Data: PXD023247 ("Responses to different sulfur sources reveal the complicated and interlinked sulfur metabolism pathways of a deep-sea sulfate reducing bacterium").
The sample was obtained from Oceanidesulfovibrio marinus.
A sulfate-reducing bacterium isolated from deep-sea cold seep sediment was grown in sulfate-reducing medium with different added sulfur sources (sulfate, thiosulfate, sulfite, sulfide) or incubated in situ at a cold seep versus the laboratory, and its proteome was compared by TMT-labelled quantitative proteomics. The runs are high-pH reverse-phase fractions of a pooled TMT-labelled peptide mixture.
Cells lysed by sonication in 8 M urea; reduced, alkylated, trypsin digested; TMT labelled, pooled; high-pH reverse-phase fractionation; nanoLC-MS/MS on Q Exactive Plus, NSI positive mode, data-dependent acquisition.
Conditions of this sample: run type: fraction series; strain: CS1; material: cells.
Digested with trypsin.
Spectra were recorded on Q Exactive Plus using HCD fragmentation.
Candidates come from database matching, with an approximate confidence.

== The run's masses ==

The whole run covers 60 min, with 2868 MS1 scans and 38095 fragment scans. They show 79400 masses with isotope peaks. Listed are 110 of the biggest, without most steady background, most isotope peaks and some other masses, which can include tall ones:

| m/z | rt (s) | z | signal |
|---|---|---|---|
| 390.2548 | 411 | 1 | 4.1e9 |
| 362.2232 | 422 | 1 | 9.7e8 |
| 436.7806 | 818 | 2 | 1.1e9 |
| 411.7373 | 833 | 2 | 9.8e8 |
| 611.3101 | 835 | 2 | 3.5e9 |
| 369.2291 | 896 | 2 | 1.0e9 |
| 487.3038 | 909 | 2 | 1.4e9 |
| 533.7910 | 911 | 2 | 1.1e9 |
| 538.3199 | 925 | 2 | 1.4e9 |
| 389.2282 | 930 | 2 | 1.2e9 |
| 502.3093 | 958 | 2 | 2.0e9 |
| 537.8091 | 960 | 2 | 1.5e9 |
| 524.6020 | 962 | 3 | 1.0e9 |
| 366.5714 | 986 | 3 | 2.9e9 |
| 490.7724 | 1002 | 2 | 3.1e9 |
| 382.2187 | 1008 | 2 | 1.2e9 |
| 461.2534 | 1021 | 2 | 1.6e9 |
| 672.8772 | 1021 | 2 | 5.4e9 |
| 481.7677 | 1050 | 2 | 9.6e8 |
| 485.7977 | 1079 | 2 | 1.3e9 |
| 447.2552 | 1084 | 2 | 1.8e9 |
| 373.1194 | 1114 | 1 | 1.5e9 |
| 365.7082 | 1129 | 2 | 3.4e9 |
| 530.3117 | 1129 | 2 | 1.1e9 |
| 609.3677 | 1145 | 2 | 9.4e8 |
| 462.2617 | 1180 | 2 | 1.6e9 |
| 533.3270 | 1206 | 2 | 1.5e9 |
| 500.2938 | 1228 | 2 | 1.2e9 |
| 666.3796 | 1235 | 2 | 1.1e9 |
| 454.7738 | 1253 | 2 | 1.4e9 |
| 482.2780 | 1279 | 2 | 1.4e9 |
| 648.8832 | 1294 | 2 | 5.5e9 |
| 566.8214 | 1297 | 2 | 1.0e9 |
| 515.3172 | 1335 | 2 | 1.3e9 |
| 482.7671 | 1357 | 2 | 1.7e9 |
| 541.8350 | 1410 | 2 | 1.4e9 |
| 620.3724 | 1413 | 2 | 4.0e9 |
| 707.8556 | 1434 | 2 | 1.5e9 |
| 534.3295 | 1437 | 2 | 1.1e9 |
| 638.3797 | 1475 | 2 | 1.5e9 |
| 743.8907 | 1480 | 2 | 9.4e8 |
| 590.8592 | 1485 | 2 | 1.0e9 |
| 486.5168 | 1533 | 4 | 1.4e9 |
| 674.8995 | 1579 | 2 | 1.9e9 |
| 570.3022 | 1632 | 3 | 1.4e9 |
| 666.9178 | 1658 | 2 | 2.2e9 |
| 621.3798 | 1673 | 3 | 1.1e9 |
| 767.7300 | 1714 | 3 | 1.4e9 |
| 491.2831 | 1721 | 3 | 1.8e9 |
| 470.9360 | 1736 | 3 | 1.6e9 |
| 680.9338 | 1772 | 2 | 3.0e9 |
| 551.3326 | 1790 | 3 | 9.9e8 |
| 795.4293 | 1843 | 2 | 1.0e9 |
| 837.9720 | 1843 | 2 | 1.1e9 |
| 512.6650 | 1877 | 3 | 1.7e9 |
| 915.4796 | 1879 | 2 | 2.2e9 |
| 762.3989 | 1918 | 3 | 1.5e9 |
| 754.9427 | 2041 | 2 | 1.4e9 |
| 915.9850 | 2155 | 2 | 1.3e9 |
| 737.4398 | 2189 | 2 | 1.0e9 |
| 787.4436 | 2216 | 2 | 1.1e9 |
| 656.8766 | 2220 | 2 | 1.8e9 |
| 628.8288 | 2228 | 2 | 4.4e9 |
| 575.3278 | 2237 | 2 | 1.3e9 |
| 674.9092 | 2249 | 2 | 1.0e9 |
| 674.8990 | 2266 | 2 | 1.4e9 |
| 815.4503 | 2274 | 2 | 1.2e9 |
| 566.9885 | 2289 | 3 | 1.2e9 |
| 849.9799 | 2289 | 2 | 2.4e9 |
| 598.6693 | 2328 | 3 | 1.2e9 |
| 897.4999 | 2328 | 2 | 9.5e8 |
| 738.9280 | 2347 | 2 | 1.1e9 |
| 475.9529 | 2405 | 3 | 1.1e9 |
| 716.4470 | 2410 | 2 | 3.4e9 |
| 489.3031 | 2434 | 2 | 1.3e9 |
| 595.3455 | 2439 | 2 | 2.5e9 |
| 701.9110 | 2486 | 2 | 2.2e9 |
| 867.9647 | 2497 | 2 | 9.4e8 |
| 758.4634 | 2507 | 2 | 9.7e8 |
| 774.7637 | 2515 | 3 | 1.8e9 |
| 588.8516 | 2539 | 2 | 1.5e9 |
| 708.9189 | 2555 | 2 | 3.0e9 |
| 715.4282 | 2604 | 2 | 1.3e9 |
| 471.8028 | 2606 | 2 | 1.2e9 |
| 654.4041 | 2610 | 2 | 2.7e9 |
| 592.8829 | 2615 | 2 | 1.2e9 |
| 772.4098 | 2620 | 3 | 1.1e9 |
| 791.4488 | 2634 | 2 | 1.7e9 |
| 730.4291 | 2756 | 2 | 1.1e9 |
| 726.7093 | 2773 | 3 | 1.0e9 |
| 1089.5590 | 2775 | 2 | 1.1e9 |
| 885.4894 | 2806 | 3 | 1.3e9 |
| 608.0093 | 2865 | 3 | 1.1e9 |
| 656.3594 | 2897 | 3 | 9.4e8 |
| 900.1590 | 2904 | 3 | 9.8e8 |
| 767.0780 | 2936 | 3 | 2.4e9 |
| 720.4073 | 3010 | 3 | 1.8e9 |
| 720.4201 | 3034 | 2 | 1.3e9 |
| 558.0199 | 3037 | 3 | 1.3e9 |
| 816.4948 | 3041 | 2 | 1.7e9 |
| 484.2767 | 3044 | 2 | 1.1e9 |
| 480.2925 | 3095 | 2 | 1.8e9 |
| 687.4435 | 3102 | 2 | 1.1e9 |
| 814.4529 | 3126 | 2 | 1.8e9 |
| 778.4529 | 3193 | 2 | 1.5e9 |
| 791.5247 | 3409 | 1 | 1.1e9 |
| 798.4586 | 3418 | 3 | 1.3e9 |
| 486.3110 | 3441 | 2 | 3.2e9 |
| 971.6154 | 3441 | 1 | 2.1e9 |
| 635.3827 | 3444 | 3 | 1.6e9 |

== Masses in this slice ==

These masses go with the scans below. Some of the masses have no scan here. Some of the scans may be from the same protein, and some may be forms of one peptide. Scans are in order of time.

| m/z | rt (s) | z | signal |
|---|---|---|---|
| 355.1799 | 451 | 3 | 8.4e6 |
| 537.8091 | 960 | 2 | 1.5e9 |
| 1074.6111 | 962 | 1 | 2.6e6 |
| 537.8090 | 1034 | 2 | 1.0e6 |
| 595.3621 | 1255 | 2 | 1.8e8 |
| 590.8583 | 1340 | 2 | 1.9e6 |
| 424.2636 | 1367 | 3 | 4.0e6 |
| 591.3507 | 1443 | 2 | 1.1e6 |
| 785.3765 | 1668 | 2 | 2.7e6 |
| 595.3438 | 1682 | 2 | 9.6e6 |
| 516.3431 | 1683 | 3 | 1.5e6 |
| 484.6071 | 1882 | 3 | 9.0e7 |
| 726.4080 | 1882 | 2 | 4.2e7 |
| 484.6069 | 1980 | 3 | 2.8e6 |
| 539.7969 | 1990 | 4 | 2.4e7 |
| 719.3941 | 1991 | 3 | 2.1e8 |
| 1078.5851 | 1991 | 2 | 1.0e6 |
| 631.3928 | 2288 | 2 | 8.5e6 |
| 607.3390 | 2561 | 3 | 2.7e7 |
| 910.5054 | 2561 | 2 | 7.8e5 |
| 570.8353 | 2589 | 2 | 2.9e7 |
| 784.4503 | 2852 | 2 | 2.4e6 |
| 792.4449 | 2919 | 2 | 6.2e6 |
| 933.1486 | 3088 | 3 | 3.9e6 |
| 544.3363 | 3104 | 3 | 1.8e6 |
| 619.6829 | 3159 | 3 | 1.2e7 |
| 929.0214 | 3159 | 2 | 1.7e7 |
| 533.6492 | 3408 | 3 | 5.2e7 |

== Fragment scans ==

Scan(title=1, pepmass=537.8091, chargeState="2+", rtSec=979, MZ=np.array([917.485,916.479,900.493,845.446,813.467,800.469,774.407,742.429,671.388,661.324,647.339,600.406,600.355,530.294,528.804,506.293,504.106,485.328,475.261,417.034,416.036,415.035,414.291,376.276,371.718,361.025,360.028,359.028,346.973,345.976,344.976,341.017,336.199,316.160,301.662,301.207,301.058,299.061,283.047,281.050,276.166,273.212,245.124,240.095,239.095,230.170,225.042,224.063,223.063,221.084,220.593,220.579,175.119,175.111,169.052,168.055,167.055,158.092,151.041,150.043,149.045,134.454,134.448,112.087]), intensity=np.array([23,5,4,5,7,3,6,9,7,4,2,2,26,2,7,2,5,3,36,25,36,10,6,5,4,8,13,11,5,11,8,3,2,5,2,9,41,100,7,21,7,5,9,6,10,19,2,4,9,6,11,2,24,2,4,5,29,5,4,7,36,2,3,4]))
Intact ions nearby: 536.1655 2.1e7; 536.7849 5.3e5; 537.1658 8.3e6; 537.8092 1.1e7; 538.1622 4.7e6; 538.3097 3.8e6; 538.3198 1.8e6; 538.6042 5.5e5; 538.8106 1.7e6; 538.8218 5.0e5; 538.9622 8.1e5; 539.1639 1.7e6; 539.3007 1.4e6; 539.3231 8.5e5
Likeliest peptide: [TMT6plex]-ALADAAASR, 99%
Protein: Superoxide dismutase (E8L03_16435, A0ABX6NL54)
Fragment ions:
112.087,imm. R-NH3
158.092,y1-NH3
175.119,y1
230.170,whole tag
245.124,y2-NH3
273.212,a1
301.207,b1
316.160,y3-NH3
414.291,b2
475.261,y5
485.328,b3
528.804,parent-H2O^2
600.355,b4
661.324,y7
671.388,b5
742.429,b6
774.407,y8
813.467,b7
900.493,b8

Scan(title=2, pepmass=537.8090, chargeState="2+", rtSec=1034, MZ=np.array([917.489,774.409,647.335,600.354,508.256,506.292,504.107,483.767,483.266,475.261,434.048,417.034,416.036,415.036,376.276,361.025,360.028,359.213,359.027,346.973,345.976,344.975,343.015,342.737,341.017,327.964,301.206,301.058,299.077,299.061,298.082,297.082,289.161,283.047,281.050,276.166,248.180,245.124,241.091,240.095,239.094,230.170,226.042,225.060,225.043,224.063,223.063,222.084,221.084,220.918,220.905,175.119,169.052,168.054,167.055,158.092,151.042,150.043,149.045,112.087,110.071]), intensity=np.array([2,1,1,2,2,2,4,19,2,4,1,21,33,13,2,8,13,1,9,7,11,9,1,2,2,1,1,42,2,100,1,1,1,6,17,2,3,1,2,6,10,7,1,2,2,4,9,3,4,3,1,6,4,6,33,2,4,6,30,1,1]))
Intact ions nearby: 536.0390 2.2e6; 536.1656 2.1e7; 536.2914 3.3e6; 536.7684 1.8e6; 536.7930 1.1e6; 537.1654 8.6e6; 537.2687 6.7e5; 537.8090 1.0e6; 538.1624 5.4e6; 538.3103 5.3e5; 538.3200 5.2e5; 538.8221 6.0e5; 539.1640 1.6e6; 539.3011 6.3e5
The same precursor as scan 1. Recurring here: that scan's b1, b4, y1, y5 and y8.
Likeliest peptide: [TMT6plex]-ALADAAASR, 90%
Protein: Superoxide dismutase (E8L03_16435, A0ABX6NL54)
Fragment ions:
112.087,imm. R-NH3
158.092,y1-NH3
175.119,y1
230.170,whole tag
245.124,y2-NH3
301.206,b1
475.261,y5
600.354,b4
774.409,y8

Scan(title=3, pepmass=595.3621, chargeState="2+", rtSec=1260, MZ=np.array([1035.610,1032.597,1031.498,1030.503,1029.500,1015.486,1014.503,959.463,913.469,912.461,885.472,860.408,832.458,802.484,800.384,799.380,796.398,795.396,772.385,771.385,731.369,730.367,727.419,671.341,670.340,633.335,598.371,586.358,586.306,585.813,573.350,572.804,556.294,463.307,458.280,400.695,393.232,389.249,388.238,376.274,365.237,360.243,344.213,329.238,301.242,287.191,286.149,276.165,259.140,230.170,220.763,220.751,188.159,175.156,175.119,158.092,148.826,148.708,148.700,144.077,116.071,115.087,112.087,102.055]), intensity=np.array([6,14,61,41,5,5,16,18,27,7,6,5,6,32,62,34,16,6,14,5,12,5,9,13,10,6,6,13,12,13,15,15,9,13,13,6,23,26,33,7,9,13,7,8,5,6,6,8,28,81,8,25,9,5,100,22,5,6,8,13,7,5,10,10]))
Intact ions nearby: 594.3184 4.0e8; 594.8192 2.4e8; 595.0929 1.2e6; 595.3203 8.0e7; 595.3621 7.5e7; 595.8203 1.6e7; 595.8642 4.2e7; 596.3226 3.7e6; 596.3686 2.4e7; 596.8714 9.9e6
Likeliest peptide: [TMT6plex]-GTPLESK[TMT6plex], 75% / anything else, 25%
Protein: Superoxide dismutase (E8L03_16435, A0ABX6NL54), if the peptide is right
Fragment ions:
102.055,imm. E
230.170,whole tag
287.191,b1
344.213,y4-H2O^2
360.243,a2
376.274,y1
388.238,b2
393.232,y5-NH3^2
463.307,y2
586.358,parent-H2O^2
598.371,b4
727.419,b5
802.484,y5
Likely interfering peptide: [TMT6plex]-YYNEITR (2+), giving y1 175.119, y2 276.165, y3 389.249, b2 556.294, b3 670.340, y6 795.396, b4 799.380, b5 912.461

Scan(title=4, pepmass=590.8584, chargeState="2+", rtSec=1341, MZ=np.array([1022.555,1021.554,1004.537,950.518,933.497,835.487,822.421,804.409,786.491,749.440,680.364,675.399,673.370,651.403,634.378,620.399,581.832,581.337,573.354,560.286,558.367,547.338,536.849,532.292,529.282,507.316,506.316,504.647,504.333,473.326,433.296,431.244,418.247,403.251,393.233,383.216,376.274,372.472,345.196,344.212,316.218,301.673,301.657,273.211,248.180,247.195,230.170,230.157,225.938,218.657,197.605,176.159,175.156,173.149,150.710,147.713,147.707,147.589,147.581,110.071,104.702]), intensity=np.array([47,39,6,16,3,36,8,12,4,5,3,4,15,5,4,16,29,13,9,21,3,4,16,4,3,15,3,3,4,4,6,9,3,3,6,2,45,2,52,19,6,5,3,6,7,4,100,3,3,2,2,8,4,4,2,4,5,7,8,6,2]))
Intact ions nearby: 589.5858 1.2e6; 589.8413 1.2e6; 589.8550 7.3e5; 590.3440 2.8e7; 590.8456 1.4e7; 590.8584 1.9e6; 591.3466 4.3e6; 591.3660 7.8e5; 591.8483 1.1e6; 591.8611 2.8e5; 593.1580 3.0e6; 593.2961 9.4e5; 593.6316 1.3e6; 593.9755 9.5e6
Likeliest peptide: [TMT6plex]-YLGANGK[TMT6plex], 90%
Protein: PHP domain-containing protein (DQK91_09985, A0A6P1ZKV6)
Fragment ions:
230.170,whole tag
376.274,y1
393.233,b1
433.296,y2
506.316,b2
547.338,y3
634.378,b4
675.399,y5

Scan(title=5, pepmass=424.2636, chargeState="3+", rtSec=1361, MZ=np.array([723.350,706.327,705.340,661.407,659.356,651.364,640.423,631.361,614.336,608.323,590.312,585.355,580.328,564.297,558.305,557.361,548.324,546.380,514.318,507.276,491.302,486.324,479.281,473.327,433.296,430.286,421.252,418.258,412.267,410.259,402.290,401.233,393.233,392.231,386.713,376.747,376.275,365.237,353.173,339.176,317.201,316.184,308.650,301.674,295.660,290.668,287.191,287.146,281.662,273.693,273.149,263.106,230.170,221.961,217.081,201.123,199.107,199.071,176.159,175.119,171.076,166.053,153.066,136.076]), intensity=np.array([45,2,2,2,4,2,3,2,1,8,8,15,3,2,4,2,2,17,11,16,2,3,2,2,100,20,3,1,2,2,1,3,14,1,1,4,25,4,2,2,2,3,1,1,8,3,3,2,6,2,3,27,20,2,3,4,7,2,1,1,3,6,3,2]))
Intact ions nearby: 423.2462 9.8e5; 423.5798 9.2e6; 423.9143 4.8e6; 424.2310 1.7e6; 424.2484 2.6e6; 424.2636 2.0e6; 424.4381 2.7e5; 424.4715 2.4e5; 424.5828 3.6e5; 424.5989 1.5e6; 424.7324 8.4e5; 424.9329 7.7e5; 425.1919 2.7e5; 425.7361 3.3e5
Likeliest peptide: none found

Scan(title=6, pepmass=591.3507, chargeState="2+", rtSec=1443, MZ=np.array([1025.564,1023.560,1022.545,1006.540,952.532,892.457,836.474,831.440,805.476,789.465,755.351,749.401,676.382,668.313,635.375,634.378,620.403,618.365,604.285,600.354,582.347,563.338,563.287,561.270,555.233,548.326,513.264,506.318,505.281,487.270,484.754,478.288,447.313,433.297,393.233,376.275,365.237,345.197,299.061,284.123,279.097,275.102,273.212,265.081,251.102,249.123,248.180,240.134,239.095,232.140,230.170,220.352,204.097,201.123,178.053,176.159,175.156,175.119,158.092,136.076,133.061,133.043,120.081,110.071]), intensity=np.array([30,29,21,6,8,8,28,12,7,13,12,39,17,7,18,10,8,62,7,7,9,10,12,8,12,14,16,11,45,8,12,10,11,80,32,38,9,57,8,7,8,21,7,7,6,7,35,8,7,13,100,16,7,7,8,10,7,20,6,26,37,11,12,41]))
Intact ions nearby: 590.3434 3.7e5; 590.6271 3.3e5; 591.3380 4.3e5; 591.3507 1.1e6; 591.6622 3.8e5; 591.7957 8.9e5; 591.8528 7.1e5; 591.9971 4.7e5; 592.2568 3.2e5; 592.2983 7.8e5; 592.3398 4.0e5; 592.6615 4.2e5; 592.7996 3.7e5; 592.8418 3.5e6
Against scan 4, this peptide measures about 0.98 Da heavier. The peaks in common include that scan's b1, b2, b4, y1 and y2. Shifted by that mass: scan 4's y3 to 548.326, y5 to 676.382.
Likeliest peptide: [TMT6plex]-YLGAN[Deamidated]GK[TMT6plex], 99%
Protein: PHP domain-containing protein (DQK91_09985, A0A6P1ZKV6)
Fragment ions:
136.076,imm. Y
230.170,whole tag
365.237,a1
376.275,y1
393.233,b1
433.297,y2
506.318,b2
548.326,y3
563.338,b3
582.347,parent-H2O^2
634.378,b4
676.382,y5
749.401,b5
789.465,y6

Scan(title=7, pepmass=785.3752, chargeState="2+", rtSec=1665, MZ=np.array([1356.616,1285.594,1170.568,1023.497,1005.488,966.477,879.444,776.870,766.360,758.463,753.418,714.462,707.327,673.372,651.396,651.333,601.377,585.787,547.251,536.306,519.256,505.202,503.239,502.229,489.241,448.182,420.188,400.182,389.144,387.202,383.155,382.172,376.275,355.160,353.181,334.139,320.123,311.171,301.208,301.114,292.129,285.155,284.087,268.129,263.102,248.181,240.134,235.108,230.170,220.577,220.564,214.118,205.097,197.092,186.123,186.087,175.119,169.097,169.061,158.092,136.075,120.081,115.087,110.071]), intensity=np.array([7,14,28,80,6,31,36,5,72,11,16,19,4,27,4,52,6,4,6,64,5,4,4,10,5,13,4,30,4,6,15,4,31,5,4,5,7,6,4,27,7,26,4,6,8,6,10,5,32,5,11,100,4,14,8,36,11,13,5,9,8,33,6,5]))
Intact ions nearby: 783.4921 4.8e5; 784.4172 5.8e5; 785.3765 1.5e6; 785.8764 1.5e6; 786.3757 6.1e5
Likeliest peptide: VNADFGSLDDC[Carbamidomethyl]K[TMT6plex], 99%
Protein: Superoxide dismutase (E8L03_16435, A0ABX6NL54)
Fragment ions:
120.081,imm. F
158.092,internal NA-CO
186.087,internal NA
186.123,a2
197.092,b2-NH3
205.097,internal FG
214.118,b2
230.170,whole tag
235.108,internal DF-CO
263.102,internal DF
268.129,b3-NH3
285.155,b3
292.129,internal FGS
301.114,internal NAD
320.123,internal DFG
334.139,internal ADF
376.275,y1
382.172,b4-H2O
383.155,b4-NH3
400.182,b4
448.182,internal NADF
519.256,a5
536.306,y2
547.251,b5
585.787,y8^2
651.333,y3
766.360,y4
879.444,y5
966.477,y6
1005.488,y7-H2O
1023.497,y7
1170.568,y8
1285.594,y9

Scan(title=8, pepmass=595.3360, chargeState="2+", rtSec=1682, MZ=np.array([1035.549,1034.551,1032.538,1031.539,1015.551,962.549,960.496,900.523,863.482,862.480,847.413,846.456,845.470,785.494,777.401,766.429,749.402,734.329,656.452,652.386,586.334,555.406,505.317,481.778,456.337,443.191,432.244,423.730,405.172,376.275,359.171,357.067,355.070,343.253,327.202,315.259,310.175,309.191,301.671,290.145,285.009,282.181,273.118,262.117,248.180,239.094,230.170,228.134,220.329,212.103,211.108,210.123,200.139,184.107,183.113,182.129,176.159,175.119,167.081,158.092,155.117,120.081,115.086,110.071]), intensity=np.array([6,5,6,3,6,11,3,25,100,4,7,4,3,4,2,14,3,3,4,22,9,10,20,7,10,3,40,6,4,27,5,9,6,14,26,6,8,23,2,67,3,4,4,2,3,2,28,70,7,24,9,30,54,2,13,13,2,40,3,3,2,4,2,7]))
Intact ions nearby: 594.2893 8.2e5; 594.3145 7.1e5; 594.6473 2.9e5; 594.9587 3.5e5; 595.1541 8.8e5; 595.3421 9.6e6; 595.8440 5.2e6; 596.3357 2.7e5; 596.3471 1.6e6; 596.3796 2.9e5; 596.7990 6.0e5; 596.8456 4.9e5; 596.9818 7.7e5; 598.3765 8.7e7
Likeliest peptide: [TMT6plex]-ILVTEDDR, 99%
Protein: Sensory/regulatory protein RpfC (DQK91_09540, A0A6P1ZGN2)
Fragment ions:
158.092,y1-NH3
175.119,y1
230.170,whole tag
273.118,y2-NH3
290.145,y2
315.259,a1
343.253,b1
405.172,y3
456.337,b2
555.406,b3
586.334,parent-H2O^2
656.452,b4
734.329,y6
785.494,b5
847.413,y7
900.523,b6
1015.551,b7

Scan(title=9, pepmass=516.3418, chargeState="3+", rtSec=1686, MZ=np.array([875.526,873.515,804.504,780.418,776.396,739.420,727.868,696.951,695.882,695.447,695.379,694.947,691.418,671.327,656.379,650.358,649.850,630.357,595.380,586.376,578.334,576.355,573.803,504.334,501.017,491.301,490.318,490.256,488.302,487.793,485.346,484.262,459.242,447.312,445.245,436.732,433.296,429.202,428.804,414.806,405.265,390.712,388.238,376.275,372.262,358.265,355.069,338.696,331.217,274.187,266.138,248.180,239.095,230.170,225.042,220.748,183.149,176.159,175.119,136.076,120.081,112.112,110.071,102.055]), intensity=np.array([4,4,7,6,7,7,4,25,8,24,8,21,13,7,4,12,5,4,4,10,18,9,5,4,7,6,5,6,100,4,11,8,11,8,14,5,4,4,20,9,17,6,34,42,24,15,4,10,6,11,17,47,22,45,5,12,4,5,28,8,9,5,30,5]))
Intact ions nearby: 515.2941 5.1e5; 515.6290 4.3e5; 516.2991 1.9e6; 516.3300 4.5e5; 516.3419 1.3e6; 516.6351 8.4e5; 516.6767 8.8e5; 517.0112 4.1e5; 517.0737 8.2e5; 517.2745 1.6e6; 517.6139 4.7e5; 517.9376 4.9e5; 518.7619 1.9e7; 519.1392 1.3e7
Likeliest peptide: [TMT6plex]-K[TMT6plex]GVILSDK[TMT6plex], 99%
Protein: Uncharacterized protein (E8L03_16585, A0ABX6NJP9)
Fragment ions:
230.170,whole tag
358.265,y1-H2O
372.262,b3^2
376.275,y1
428.804,b4^2
485.346,b5^2
491.301,y2
578.334,y3
586.376,b7^2
691.418,y4
804.504,y5

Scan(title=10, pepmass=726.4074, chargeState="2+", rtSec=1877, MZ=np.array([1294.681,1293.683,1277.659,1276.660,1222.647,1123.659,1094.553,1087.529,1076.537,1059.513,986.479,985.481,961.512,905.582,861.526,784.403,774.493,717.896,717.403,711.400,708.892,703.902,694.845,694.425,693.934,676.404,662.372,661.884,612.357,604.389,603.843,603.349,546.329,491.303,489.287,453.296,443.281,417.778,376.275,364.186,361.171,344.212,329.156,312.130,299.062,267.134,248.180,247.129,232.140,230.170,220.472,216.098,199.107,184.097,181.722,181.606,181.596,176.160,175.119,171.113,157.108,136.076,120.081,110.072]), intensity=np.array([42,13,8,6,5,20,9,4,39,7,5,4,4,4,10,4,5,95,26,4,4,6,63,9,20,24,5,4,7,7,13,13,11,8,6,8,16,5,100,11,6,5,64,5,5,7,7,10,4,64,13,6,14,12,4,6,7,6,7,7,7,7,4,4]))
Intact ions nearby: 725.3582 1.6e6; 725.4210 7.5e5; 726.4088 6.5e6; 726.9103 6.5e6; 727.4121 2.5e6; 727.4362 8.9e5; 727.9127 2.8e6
Likeliest peptide: RGDYVSGLLDK[TMT6plex], 99%
Protein: Superoxide dismutase (E8L03_16435, A0ABX6NL54)
Fragment ions:
136.076,imm. Y
171.113,internal GL
230.170,whole tag
312.130,b3-NH3
329.156,b3
376.275,y1
491.303,y2
604.389,y3
717.403,parent-H2O^2
717.896,parent-NH3^2
774.493,y5
861.526,y6
961.512,b9
1059.513,b10-NH3
1076.537,b10
1123.659,y8

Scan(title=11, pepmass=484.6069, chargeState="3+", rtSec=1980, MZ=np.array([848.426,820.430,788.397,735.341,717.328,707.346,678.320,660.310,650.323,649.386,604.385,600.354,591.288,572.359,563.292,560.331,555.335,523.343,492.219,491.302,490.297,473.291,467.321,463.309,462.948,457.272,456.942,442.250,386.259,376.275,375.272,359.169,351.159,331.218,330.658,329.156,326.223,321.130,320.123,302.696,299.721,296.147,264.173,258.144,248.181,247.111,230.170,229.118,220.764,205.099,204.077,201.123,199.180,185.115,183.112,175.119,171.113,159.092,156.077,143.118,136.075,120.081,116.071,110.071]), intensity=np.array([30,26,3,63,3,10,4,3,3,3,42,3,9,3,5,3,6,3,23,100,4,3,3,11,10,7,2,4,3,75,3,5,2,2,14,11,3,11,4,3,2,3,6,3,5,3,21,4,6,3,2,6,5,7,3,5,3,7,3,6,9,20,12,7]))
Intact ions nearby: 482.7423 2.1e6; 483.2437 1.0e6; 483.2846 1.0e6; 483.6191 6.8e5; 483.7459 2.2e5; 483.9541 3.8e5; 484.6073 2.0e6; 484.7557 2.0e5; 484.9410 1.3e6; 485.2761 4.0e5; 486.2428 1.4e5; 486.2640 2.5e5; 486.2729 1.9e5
The same neutral mass as scan 10, in a different charge state, but 2 min later. Recurring here: that scan's b3, y1, y2 and y3.
Likeliest peptide: RGDYVSGLLDK[TMT6plex], 99%
Protein: Superoxide dismutase (E8L03_16435, A0ABX6NL54)
Fragment ions:
136.075,imm. Y
143.118,internal GL-CO
156.077,b3-H2O^2
171.113,internal GL
201.123,internal LD-CO
229.118,internal LD
230.170,whole tag
258.144,internal SGL
296.147,b5^2
302.696,y3^2
329.156,b3
330.658,b6-H2O^2
359.169,b7-H2O^2
376.275,y1
473.291,y2-H2O
491.302,y2
492.219,b4
563.292,a5
591.288,b5
604.385,y3
650.323,a6
660.310,b6-H2O
678.320,b6
707.346,a7
717.328,b7-H2O
735.341,b7
820.430,a8
848.426,b8

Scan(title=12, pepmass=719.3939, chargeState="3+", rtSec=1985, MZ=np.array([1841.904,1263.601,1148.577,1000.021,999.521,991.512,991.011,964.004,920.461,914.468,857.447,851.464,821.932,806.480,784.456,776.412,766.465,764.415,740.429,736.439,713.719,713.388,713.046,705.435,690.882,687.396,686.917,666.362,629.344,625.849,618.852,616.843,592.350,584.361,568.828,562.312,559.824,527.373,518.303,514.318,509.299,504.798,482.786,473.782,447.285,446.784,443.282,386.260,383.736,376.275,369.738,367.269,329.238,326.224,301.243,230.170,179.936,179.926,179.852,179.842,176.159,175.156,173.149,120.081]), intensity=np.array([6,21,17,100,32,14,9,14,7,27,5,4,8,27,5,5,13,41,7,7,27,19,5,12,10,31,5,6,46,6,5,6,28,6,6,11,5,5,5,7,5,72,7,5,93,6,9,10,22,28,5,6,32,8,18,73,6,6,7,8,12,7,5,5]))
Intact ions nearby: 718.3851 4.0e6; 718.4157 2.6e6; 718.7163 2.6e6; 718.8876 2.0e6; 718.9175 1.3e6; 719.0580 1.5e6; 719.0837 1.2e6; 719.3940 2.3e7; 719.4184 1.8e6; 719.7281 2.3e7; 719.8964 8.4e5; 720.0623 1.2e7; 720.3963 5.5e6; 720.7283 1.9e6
Likeliest peptide: [TMT6plex]-VNADFGSLDDC[Carbamidomethyl]K[TMT6plex]K[TMT6plex], 99%
Protein: Superoxide dismutase (E8L03_16435, A0ABX6NL54)
Fragment ions:
120.081,imm. F
230.170,whole tag
301.243,a1
329.238,b1
367.269,y2^2
376.275,y1
443.282,b2
447.285,y3^2
504.798,y4^2
514.318,b3
562.312,y5^2
618.852,y6^2
629.344,b4
690.882,y8^2
713.388,parent-H2O^3
713.719,parent-NH3^3
764.415,y9^2
776.412,b5
821.932,y10^2
857.447,y11^2
914.468,y12^2
920.461,b7
1148.577,b9
1263.601,b10

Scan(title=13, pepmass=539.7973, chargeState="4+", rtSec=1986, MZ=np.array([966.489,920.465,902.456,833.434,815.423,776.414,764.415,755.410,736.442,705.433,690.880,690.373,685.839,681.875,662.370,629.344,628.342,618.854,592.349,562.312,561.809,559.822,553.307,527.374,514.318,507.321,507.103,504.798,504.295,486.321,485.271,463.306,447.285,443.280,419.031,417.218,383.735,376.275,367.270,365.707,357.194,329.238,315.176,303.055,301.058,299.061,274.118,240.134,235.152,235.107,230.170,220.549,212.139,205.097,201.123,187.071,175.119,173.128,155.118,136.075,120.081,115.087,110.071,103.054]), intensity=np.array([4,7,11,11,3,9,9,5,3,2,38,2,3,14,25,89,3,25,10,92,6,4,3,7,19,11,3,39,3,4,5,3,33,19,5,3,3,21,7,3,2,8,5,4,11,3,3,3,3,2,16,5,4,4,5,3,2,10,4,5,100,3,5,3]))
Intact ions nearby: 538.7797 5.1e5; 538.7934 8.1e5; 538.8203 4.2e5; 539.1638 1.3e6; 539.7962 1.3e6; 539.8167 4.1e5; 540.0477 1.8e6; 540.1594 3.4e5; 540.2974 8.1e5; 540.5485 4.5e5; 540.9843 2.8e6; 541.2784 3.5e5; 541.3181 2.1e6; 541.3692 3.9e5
Same neutral mass as scan 12, in a different charge state and at about the same time. Recurring here: that scan's y1, y2^2, y3^2, y4^2, y5^2, y6^2, y8^2 and y9^2.
Likeliest peptide: [TMT6plex]-VNADFGSLDDC[Carbamidomethyl]K[TMT6plex]K[TMT6plex], 99%
Protein: Superoxide dismutase (E8L03_16435, A0ABX6NL54)
Fragment ions:
120.081,imm. F
173.128,internal SL-CO
187.071,internal AD
201.123,internal SL
205.097,internal FG
230.170,whole tag
329.238,b1
367.270,y2^2
376.275,y1
443.280,b2
447.285,y3^2
486.321,a3
504.798,y4^2
514.318,b3
553.307,y5-H2O^2
562.312,y5^2
618.854,y6^2
629.344,b4
662.370,y7^2
681.875,y8-H2O^2
690.880,y8^2
755.410,y9-H2O^2
764.415,y9^2
776.414,b5
815.423,b6-H2O
833.434,b6
902.456,b7-H2O
920.465,b7

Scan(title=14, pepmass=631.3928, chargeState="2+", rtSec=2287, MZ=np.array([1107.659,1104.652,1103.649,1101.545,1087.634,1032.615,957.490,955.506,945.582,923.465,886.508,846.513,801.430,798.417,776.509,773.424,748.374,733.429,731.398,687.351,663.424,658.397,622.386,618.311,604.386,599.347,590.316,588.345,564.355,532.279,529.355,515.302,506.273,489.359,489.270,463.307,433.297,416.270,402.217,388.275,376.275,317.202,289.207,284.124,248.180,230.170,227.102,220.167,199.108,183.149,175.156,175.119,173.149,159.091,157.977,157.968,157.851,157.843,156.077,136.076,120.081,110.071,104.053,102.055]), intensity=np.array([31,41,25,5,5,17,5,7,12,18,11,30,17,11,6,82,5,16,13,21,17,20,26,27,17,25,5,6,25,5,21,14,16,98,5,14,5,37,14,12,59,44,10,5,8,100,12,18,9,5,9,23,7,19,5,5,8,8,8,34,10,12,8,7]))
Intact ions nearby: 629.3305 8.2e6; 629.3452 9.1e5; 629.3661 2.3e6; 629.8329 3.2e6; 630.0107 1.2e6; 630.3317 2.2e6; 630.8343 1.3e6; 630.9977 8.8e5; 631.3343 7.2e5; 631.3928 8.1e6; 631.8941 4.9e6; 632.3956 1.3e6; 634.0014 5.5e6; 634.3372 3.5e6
Likeliest peptide: [TMT6plex]-SVLEDLK[TMT6plex], 70% / [TMT6plex]-SVIEDLK[TMT6plex], 30%
The I/L forms fit the peaks equally well.
Protein: PHP domain-containing protein (DQK91_09985, A0A6P1ZKV6)
Fragment ions (first sequence):
102.055,imm. E
230.170,whole tag
289.207,a1
317.202,b1
376.275,y1
388.275,a2
416.270,b2
489.359,y2
529.355,b3
604.386,y3
622.386,parent-H2O^2
658.397,b4
733.429,y4
773.424,b5
846.513,y5
886.508,b6
945.582,y6

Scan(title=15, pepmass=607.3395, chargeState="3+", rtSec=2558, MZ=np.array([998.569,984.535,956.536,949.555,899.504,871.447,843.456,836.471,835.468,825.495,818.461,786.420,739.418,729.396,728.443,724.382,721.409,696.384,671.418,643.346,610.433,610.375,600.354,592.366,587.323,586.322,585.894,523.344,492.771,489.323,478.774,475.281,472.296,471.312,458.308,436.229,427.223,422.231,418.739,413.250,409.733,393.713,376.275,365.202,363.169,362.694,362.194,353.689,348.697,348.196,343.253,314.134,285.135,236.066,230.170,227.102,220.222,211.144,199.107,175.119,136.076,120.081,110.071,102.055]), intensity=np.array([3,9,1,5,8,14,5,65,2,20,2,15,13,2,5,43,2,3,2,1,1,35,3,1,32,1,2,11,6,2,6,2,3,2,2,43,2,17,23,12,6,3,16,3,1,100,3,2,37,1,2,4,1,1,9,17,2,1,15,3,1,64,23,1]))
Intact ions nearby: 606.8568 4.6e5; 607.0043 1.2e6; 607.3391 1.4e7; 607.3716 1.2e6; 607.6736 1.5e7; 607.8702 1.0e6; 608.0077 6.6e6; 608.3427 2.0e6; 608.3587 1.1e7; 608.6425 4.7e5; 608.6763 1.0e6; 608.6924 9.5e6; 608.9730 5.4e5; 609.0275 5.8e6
Likeliest peptide: [TMT6plex]-LEDHFLPESFK[TMT6plex], 99%
Protein: Sensory/regulatory protein RpfC (DQK91_09540, A0A6P1ZGN2)
Fragment ions:
102.055,imm. E
110.071,imm. H
120.081,imm. F
199.107,internal PE-CO
211.144,internal LP
227.102,internal PE
230.170,whole tag
285.135,internal HF
314.134,internal PES
343.253,b1
353.689,b4-H2O^2
362.694,b4^2
376.275,y1
409.733,y5-H2O^2
418.739,y5^2
427.223,b5-H2O^2
436.229,b5^2
472.296,b2
475.281,y6^2
492.771,b6^2
523.344,y2
587.323,b3
592.366,y3-H2O
610.375,y3
696.384,a4
721.409,y4-H2O
724.382,b4
739.418,y4
818.461,y5-H2O
836.471,y5
843.456,a5
871.447,b5
949.555,y6
956.536,a6
984.535,b6

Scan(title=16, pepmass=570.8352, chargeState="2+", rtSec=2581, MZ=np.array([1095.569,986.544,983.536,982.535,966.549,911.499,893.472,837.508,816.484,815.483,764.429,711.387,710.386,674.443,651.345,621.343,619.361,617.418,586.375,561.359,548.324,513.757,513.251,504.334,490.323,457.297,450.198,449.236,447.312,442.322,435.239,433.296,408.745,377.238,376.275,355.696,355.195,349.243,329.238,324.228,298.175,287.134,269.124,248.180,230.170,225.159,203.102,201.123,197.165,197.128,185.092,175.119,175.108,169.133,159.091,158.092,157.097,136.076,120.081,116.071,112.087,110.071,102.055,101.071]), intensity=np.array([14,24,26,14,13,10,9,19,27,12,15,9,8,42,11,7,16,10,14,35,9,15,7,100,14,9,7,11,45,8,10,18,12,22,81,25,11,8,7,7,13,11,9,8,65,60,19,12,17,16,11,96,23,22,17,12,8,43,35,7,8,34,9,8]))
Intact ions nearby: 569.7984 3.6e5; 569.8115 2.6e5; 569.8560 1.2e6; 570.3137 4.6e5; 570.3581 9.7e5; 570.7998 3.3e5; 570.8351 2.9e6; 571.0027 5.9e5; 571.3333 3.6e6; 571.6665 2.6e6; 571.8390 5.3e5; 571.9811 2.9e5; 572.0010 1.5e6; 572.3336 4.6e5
Likeliest peptide: [TMT6plex]-FLALYER, 99%
Protein: Adenine phosphoribosyltransferase (DQK91_09160, A0A6P1ZHH6)
Fragment ions:
102.055,imm. E
112.087,imm. R-NH3
120.081,imm. F
136.076,imm. Y
158.092,y1-NH3
175.119,y1
230.170,whole tag
287.134,y2-NH3
349.243,a1
377.238,b1
450.198,y3-NH3
490.323,b2
561.359,b3
651.345,y5
674.443,b4
764.429,y6
837.508,b5
966.549,b6

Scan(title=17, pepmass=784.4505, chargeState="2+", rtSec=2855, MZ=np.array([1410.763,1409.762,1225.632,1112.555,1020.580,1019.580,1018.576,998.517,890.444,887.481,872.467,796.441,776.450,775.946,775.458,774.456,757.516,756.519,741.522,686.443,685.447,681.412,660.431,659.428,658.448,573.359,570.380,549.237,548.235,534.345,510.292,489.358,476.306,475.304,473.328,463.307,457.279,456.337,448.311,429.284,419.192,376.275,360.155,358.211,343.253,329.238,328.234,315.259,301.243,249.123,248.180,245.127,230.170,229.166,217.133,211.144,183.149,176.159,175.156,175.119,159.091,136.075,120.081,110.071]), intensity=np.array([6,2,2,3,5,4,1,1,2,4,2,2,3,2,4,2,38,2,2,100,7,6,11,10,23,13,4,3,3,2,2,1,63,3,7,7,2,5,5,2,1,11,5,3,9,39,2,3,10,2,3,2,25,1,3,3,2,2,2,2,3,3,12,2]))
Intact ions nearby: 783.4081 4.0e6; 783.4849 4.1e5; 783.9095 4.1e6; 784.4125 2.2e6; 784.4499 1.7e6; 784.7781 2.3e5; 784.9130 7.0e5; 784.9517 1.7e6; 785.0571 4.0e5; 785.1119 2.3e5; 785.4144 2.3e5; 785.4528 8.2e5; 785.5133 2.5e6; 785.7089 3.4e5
Likeliest peptide: [TMT6plex]-LINW[Oxidation]DFASK[TMT6plex], 75% / anything else, 25%
Protein: Superoxide dismutase (E8L03_16435, A0ABX6NL54), if the peptide is right
Fragment ions:
120.081,imm. F
159.091,imm. W
230.170,whole tag
315.259,a1
343.253,b1
376.275,y1
456.337,b2
463.307,y2
534.345,y3
570.380,b3
681.412,y4
796.441,y5
887.481,b5
998.517,y6
1112.555,y7
1225.632,y8

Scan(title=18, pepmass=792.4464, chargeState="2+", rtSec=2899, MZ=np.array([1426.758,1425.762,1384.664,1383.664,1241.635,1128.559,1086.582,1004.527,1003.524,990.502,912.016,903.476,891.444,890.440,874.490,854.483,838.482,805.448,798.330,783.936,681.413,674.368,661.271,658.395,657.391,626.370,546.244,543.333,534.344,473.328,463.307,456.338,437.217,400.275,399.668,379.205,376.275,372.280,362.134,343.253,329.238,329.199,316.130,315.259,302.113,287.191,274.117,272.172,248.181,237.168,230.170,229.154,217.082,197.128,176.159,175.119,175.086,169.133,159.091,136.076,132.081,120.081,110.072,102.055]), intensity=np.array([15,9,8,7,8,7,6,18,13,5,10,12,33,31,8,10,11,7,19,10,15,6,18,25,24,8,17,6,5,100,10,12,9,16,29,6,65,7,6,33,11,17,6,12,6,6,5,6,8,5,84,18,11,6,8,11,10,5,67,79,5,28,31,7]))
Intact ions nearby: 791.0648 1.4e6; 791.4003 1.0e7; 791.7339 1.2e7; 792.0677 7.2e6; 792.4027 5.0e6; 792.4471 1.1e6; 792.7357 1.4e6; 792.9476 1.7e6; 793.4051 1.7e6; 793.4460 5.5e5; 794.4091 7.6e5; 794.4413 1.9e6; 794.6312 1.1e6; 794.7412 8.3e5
Likeliest peptide: [TMT6plex]-LINW[Dioxidation]DFASK[TMT6plex], 85% / anything else, 15%
Protein: Superoxide dismutase (E8L03_16435, A0ABX6NL54)
Fragment ions:
120.081,imm. F
159.091,imm. W
230.170,whole tag
315.259,a1
343.253,b1
376.275,y1
456.338,b2
463.307,y2
534.344,y3
681.413,y4
783.936,parent-NH3^2
903.476,b5
1128.559,y7
1241.635,y8

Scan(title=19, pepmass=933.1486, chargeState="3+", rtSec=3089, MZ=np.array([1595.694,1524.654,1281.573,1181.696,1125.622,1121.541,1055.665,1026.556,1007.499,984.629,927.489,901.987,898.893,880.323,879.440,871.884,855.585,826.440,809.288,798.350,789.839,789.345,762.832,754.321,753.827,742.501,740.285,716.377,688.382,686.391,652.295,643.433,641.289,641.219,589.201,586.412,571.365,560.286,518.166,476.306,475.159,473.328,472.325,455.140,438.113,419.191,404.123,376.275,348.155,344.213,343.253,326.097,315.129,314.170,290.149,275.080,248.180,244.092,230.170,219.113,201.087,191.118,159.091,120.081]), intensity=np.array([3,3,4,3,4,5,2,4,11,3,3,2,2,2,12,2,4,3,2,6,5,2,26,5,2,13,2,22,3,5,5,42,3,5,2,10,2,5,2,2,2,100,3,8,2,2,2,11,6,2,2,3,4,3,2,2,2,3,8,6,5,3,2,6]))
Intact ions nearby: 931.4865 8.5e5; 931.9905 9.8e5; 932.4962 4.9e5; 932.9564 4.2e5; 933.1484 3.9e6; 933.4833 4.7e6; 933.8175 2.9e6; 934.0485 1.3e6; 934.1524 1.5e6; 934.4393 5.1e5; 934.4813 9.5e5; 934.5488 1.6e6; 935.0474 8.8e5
Likeliest peptide: [TMT6plex]-NTDGVYQNC[Carbamidomethyl]NEAFAELVGLPK[TMT6plex], 99%
Protein: Sensory/regulatory protein RpfC (DQK91_09540, A0A6P1ZGN2)
Fragment ions:
120.081,imm. F
191.118,internal AF-CO
201.087,internal EA
219.113,internal AF
230.170,whole tag
244.092,internal NE
275.080,internal NC[Carbamidomethyl]
290.149,internal AFA
314.170,internal AEL
315.129,internal NEA
344.213,b1
348.155,internal EAF
376.275,y1
404.123,internal C[Carbamidomethyl]NE
419.191,internal EAFA
473.328,y2
475.159,internal C[Carbamidomethyl]NEA
518.166,internal NC[Carbamidomethyl]NE
560.286,b3
586.412,y3
643.433,y4
688.382,a5
716.377,b5
742.501,y5
855.585,y6
879.440,b6
984.629,y7
1007.499,b7
1055.665,y8
1121.541,b8
1281.573,b9
1524.654,b11
1595.694,b12

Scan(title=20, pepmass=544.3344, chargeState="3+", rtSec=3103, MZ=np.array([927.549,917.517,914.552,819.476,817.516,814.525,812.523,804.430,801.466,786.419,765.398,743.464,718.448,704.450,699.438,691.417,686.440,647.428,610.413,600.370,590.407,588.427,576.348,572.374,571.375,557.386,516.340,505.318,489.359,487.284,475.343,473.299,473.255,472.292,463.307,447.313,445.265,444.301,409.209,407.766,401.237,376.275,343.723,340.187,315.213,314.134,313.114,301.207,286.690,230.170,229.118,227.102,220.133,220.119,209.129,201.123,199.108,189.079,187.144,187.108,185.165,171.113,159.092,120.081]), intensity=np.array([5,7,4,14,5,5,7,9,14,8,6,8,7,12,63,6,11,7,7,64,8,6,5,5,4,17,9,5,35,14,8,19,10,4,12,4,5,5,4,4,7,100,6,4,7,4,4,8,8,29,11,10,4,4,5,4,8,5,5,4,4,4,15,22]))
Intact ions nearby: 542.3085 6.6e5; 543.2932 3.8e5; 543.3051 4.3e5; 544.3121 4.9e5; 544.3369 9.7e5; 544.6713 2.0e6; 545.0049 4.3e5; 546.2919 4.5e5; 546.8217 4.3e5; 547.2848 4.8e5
Likeliest peptide: [TMT6plex]-AWLVIDGGTLK[TMT6plex], 99%
Protein: Superoxide dismutase (E8L03_16435, A0ABX6NL54)
Fragment ions:
159.092,imm. W
201.123,internal ID-CO
229.118,internal ID
230.170,whole tag
301.207,b1
315.213,y4-H2O^2
343.723,y5-H2O^2
376.275,y1
401.237,y6-H2O^2
487.284,b2
489.359,y2
572.374,a3
590.407,y3
600.370,b3
647.428,y4
686.440,y5-H2O
699.438,b4
704.450,y5
801.466,y6-H2O
812.523,b5
819.476,y6
914.552,y7-H2O
927.549,b6

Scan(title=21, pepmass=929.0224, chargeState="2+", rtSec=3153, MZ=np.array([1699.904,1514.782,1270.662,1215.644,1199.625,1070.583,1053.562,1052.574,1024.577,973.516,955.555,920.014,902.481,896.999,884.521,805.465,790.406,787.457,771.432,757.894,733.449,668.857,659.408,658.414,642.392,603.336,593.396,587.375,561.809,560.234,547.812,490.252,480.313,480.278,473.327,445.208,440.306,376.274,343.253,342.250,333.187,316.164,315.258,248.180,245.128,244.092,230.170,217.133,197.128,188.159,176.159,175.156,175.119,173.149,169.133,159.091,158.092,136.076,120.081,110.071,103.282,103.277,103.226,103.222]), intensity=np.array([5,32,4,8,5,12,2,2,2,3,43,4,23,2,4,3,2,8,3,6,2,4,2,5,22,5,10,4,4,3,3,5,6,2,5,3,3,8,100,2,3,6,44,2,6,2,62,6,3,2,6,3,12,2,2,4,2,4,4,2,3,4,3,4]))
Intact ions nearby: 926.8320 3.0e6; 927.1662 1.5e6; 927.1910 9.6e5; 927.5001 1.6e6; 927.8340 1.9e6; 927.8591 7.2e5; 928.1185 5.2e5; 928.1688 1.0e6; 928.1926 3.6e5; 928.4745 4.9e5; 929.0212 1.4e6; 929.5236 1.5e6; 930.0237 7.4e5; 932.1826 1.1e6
Likeliest peptide: [TMT6plex]-LPFAEN[Deamidated]ALEPVISAR, 99%
Protein: Superoxide dismutase (E8L03_16435, A0ABX6NL54)
Fragment ions:
120.081,imm. F
158.092,y1-NH3
169.133,internal PV-CO
175.119,y1
197.128,internal PV
217.133,internal PF-CO
230.170,whole tag
245.128,internal PF
315.258,a1
316.164,y3-NH3
333.187,y3
343.253,b1
440.306,b2
445.208,internal PFAE
560.234,internal PFAEN[Deamidated]
587.375,b3
642.392,y6
658.414,b4
757.894,y14^2
771.432,y7
787.457,b5
884.521,y8
902.481,b6
920.014,parent-H2O^2
955.555,y9
973.516,b7
1052.574,y10-H2O
1053.562,y10-NH3
1070.583,y10
1199.625,y11
1215.644,b9
1270.662,y12
1514.782,y14

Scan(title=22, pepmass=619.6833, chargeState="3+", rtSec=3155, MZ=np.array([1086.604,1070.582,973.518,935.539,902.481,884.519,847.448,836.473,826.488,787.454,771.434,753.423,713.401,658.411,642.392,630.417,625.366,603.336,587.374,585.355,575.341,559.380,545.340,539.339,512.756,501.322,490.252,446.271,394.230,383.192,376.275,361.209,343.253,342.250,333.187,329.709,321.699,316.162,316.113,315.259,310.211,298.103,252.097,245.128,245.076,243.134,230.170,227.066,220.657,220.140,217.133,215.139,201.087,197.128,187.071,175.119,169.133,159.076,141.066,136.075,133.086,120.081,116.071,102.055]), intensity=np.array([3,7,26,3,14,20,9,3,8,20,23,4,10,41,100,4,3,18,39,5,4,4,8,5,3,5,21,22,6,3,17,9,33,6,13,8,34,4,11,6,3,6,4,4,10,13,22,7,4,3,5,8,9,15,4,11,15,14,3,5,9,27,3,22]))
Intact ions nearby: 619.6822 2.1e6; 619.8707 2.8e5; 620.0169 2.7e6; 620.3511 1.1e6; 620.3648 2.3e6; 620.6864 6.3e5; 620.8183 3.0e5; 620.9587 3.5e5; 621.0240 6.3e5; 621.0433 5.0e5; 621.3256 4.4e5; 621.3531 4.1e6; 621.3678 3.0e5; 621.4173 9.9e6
Same neutral mass as scan 21, at another charge and at about the same time. Shared peaks include that scan's b6, b7, y1, y3, y6, y7, y8 and y10.
Likeliest peptide: [TMT6plex]-LPFAEN[Deamidated]ALEPVISAR, 99%
Protein: Superoxide dismutase (E8L03_16435, A0ABX6NL54)
Fragment ions:
102.055,imm. E
120.081,imm. F
141.066,internal SA-H2O
159.076,internal SA
169.133,internal PV-CO
175.119,y1
187.071,internal N[Deamidated]A
197.128,internal PV
201.087,internal AE
215.139,internal LE-CO
217.133,internal PF-CO
227.066,internal EN[Deamidated]-H2O
230.170,whole tag
243.134,internal LE
245.076,internal EN[Deamidated]
245.128,internal PF
298.103,internal AEN[Deamidated]-H2O
310.211,internal PVI
315.259,a1
316.113,internal AEN[Deamidated]
316.162,y3-NH3
321.699,y6^2
333.187,y3
343.253,b1
446.271,y4
545.340,y5
559.380,a3
587.374,b3
625.366,y6-NH3
630.417,a4
642.392,y6
658.411,b4
753.423,y7-H2O
771.434,y7
787.454,b5
884.519,y8
902.481,b6
973.518,b7
1070.582,y10
1086.604,b8

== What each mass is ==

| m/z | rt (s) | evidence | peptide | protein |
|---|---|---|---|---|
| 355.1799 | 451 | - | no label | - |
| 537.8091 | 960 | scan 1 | [TMT6plex]-ALADAAASR | Superoxide dismutase (A0ABX6NL54) |
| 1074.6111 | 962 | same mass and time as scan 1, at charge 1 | [TMT6plex]-ALADAAASR | Superoxide dismutase (A0ABX6NL54) |
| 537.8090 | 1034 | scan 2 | [TMT6plex]-ALADAAASR | Superoxide dismutase (A0ABX6NL54) |
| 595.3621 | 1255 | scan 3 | [TMT6plex]-GTPLESK[TMT6plex] (uncertain) | Superoxide dismutase (A0ABX6NL54), if the peptide is right |
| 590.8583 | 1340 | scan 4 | [TMT6plex]-YLGANGK[TMT6plex] | PHP domain-containing protein (A0A6P1ZKV6) |
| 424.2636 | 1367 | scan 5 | no label | - |
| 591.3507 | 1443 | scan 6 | [TMT6plex]-YLGAN[Deamidated]GK[TMT6plex] | PHP domain-containing protein (A0A6P1ZKV6) |
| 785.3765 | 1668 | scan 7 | VNADFGSLDDC[Carbamidomethyl]K[TMT6plex] | Superoxide dismutase (A0ABX6NL54) |
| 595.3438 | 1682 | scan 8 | [TMT6plex]-ILVTEDDR | Sensory/regulatory protein RpfC (A0A6P1ZGN2) |
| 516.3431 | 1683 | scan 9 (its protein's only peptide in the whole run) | [TMT6plex]-K[TMT6plex]GVILSDK[TMT6plex] | Uncharacterized protein (A0ABX6NJP9) (rests on one peptide) |
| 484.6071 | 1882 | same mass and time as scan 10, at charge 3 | RGDYVSGLLDK[TMT6plex] | Superoxide dismutase (A0ABX6NL54) |
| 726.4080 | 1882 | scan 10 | RGDYVSGLLDK[TMT6plex] | Superoxide dismutase (A0ABX6NL54) |
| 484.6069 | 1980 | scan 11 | RGDYVSGLLDK[TMT6plex] | Superoxide dismutase (A0ABX6NL54) |
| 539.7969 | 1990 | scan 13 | [TMT6plex]-VNADFGSLDDC[Carbamidomethyl]K[TMT6plex]K[TMT6plex] | Superoxide dismutase (A0ABX6NL54) |
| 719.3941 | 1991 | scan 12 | [TMT6plex]-VNADFGSLDDC[Carbamidomethyl]K[TMT6plex]K[TMT6plex] | Superoxide dismutase (A0ABX6NL54) |
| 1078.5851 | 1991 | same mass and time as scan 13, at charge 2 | [TMT6plex]-VNADFGSLDDC[Carbamidomethyl]K[TMT6plex]K[TMT6plex] | Superoxide dismutase (A0ABX6NL54) |
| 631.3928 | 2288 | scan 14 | [TMT6plex]-SVLEDLK[TMT6plex] (I or L uncertain) | PHP domain-containing protein (A0A6P1ZKV6) |
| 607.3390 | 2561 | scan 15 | [TMT6plex]-LEDHFLPESFK[TMT6plex] | Sensory/regulatory protein RpfC (A0A6P1ZGN2) |
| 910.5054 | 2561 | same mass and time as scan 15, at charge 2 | [TMT6plex]-LEDHFLPESFK[TMT6plex] | Sensory/regulatory protein RpfC (A0A6P1ZGN2) |
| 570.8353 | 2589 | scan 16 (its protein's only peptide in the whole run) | [TMT6plex]-FLALYER | Adenine phosphoribosyltransferase (A0A6P1ZHH6) (rests on one peptide) |
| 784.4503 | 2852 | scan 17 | [TMT6plex]-LINW[Oxidation]DFASK[TMT6plex] (uncertain) | Superoxide dismutase (A0ABX6NL54), if the peptide is right |
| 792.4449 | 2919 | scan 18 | [TMT6plex]-LINW[Dioxidation]DFASK[TMT6plex] | Superoxide dismutase (A0ABX6NL54) |
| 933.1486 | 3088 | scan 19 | [TMT6plex]-NTDGVYQNC[Carbamidomethyl]NEAFAELVGLPK[TMT6plex] | Sensory/regulatory protein RpfC (A0A6P1ZGN2) |
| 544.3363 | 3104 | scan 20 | [TMT6plex]-AWLVIDGGTLK[TMT6plex] | Superoxide dismutase (A0ABX6NL54) |
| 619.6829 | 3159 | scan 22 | [TMT6plex]-LPFAEN[Deamidated]ALEPVISAR | Superoxide dismutase (A0ABX6NL54) |
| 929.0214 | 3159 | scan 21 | [TMT6plex]-LPFAEN[Deamidated]ALEPVISAR | Superoxide dismutase (A0ABX6NL54) |
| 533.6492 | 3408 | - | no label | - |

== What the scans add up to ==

- Scans 1, 2, 7, 10, 11, 12, 13, 18, 20, 21 and 22: 7 peptides of Superoxide dismutase (E8L03_16435, A0ABX6NL54). These scans cover residues 49-63, 142-163, 169-179 and 215-234 of its 239 residues. Scans 3 and 17 may belong here too.
- Scans 4, 6 and 14: 2 peptides of PHP domain-containing protein (DQK91_09985, A0A6P1ZKV6). These scans cover residues 156-162 and 270-276 of its 294 residues.
- Scans 8, 15 and 19: 3 peptides of Sensory/regulatory protein RpfC (DQK91_09540, A0A6P1ZGN2). These scans cover residues 216-236, 370-380 and 718-725 of its 841 residues.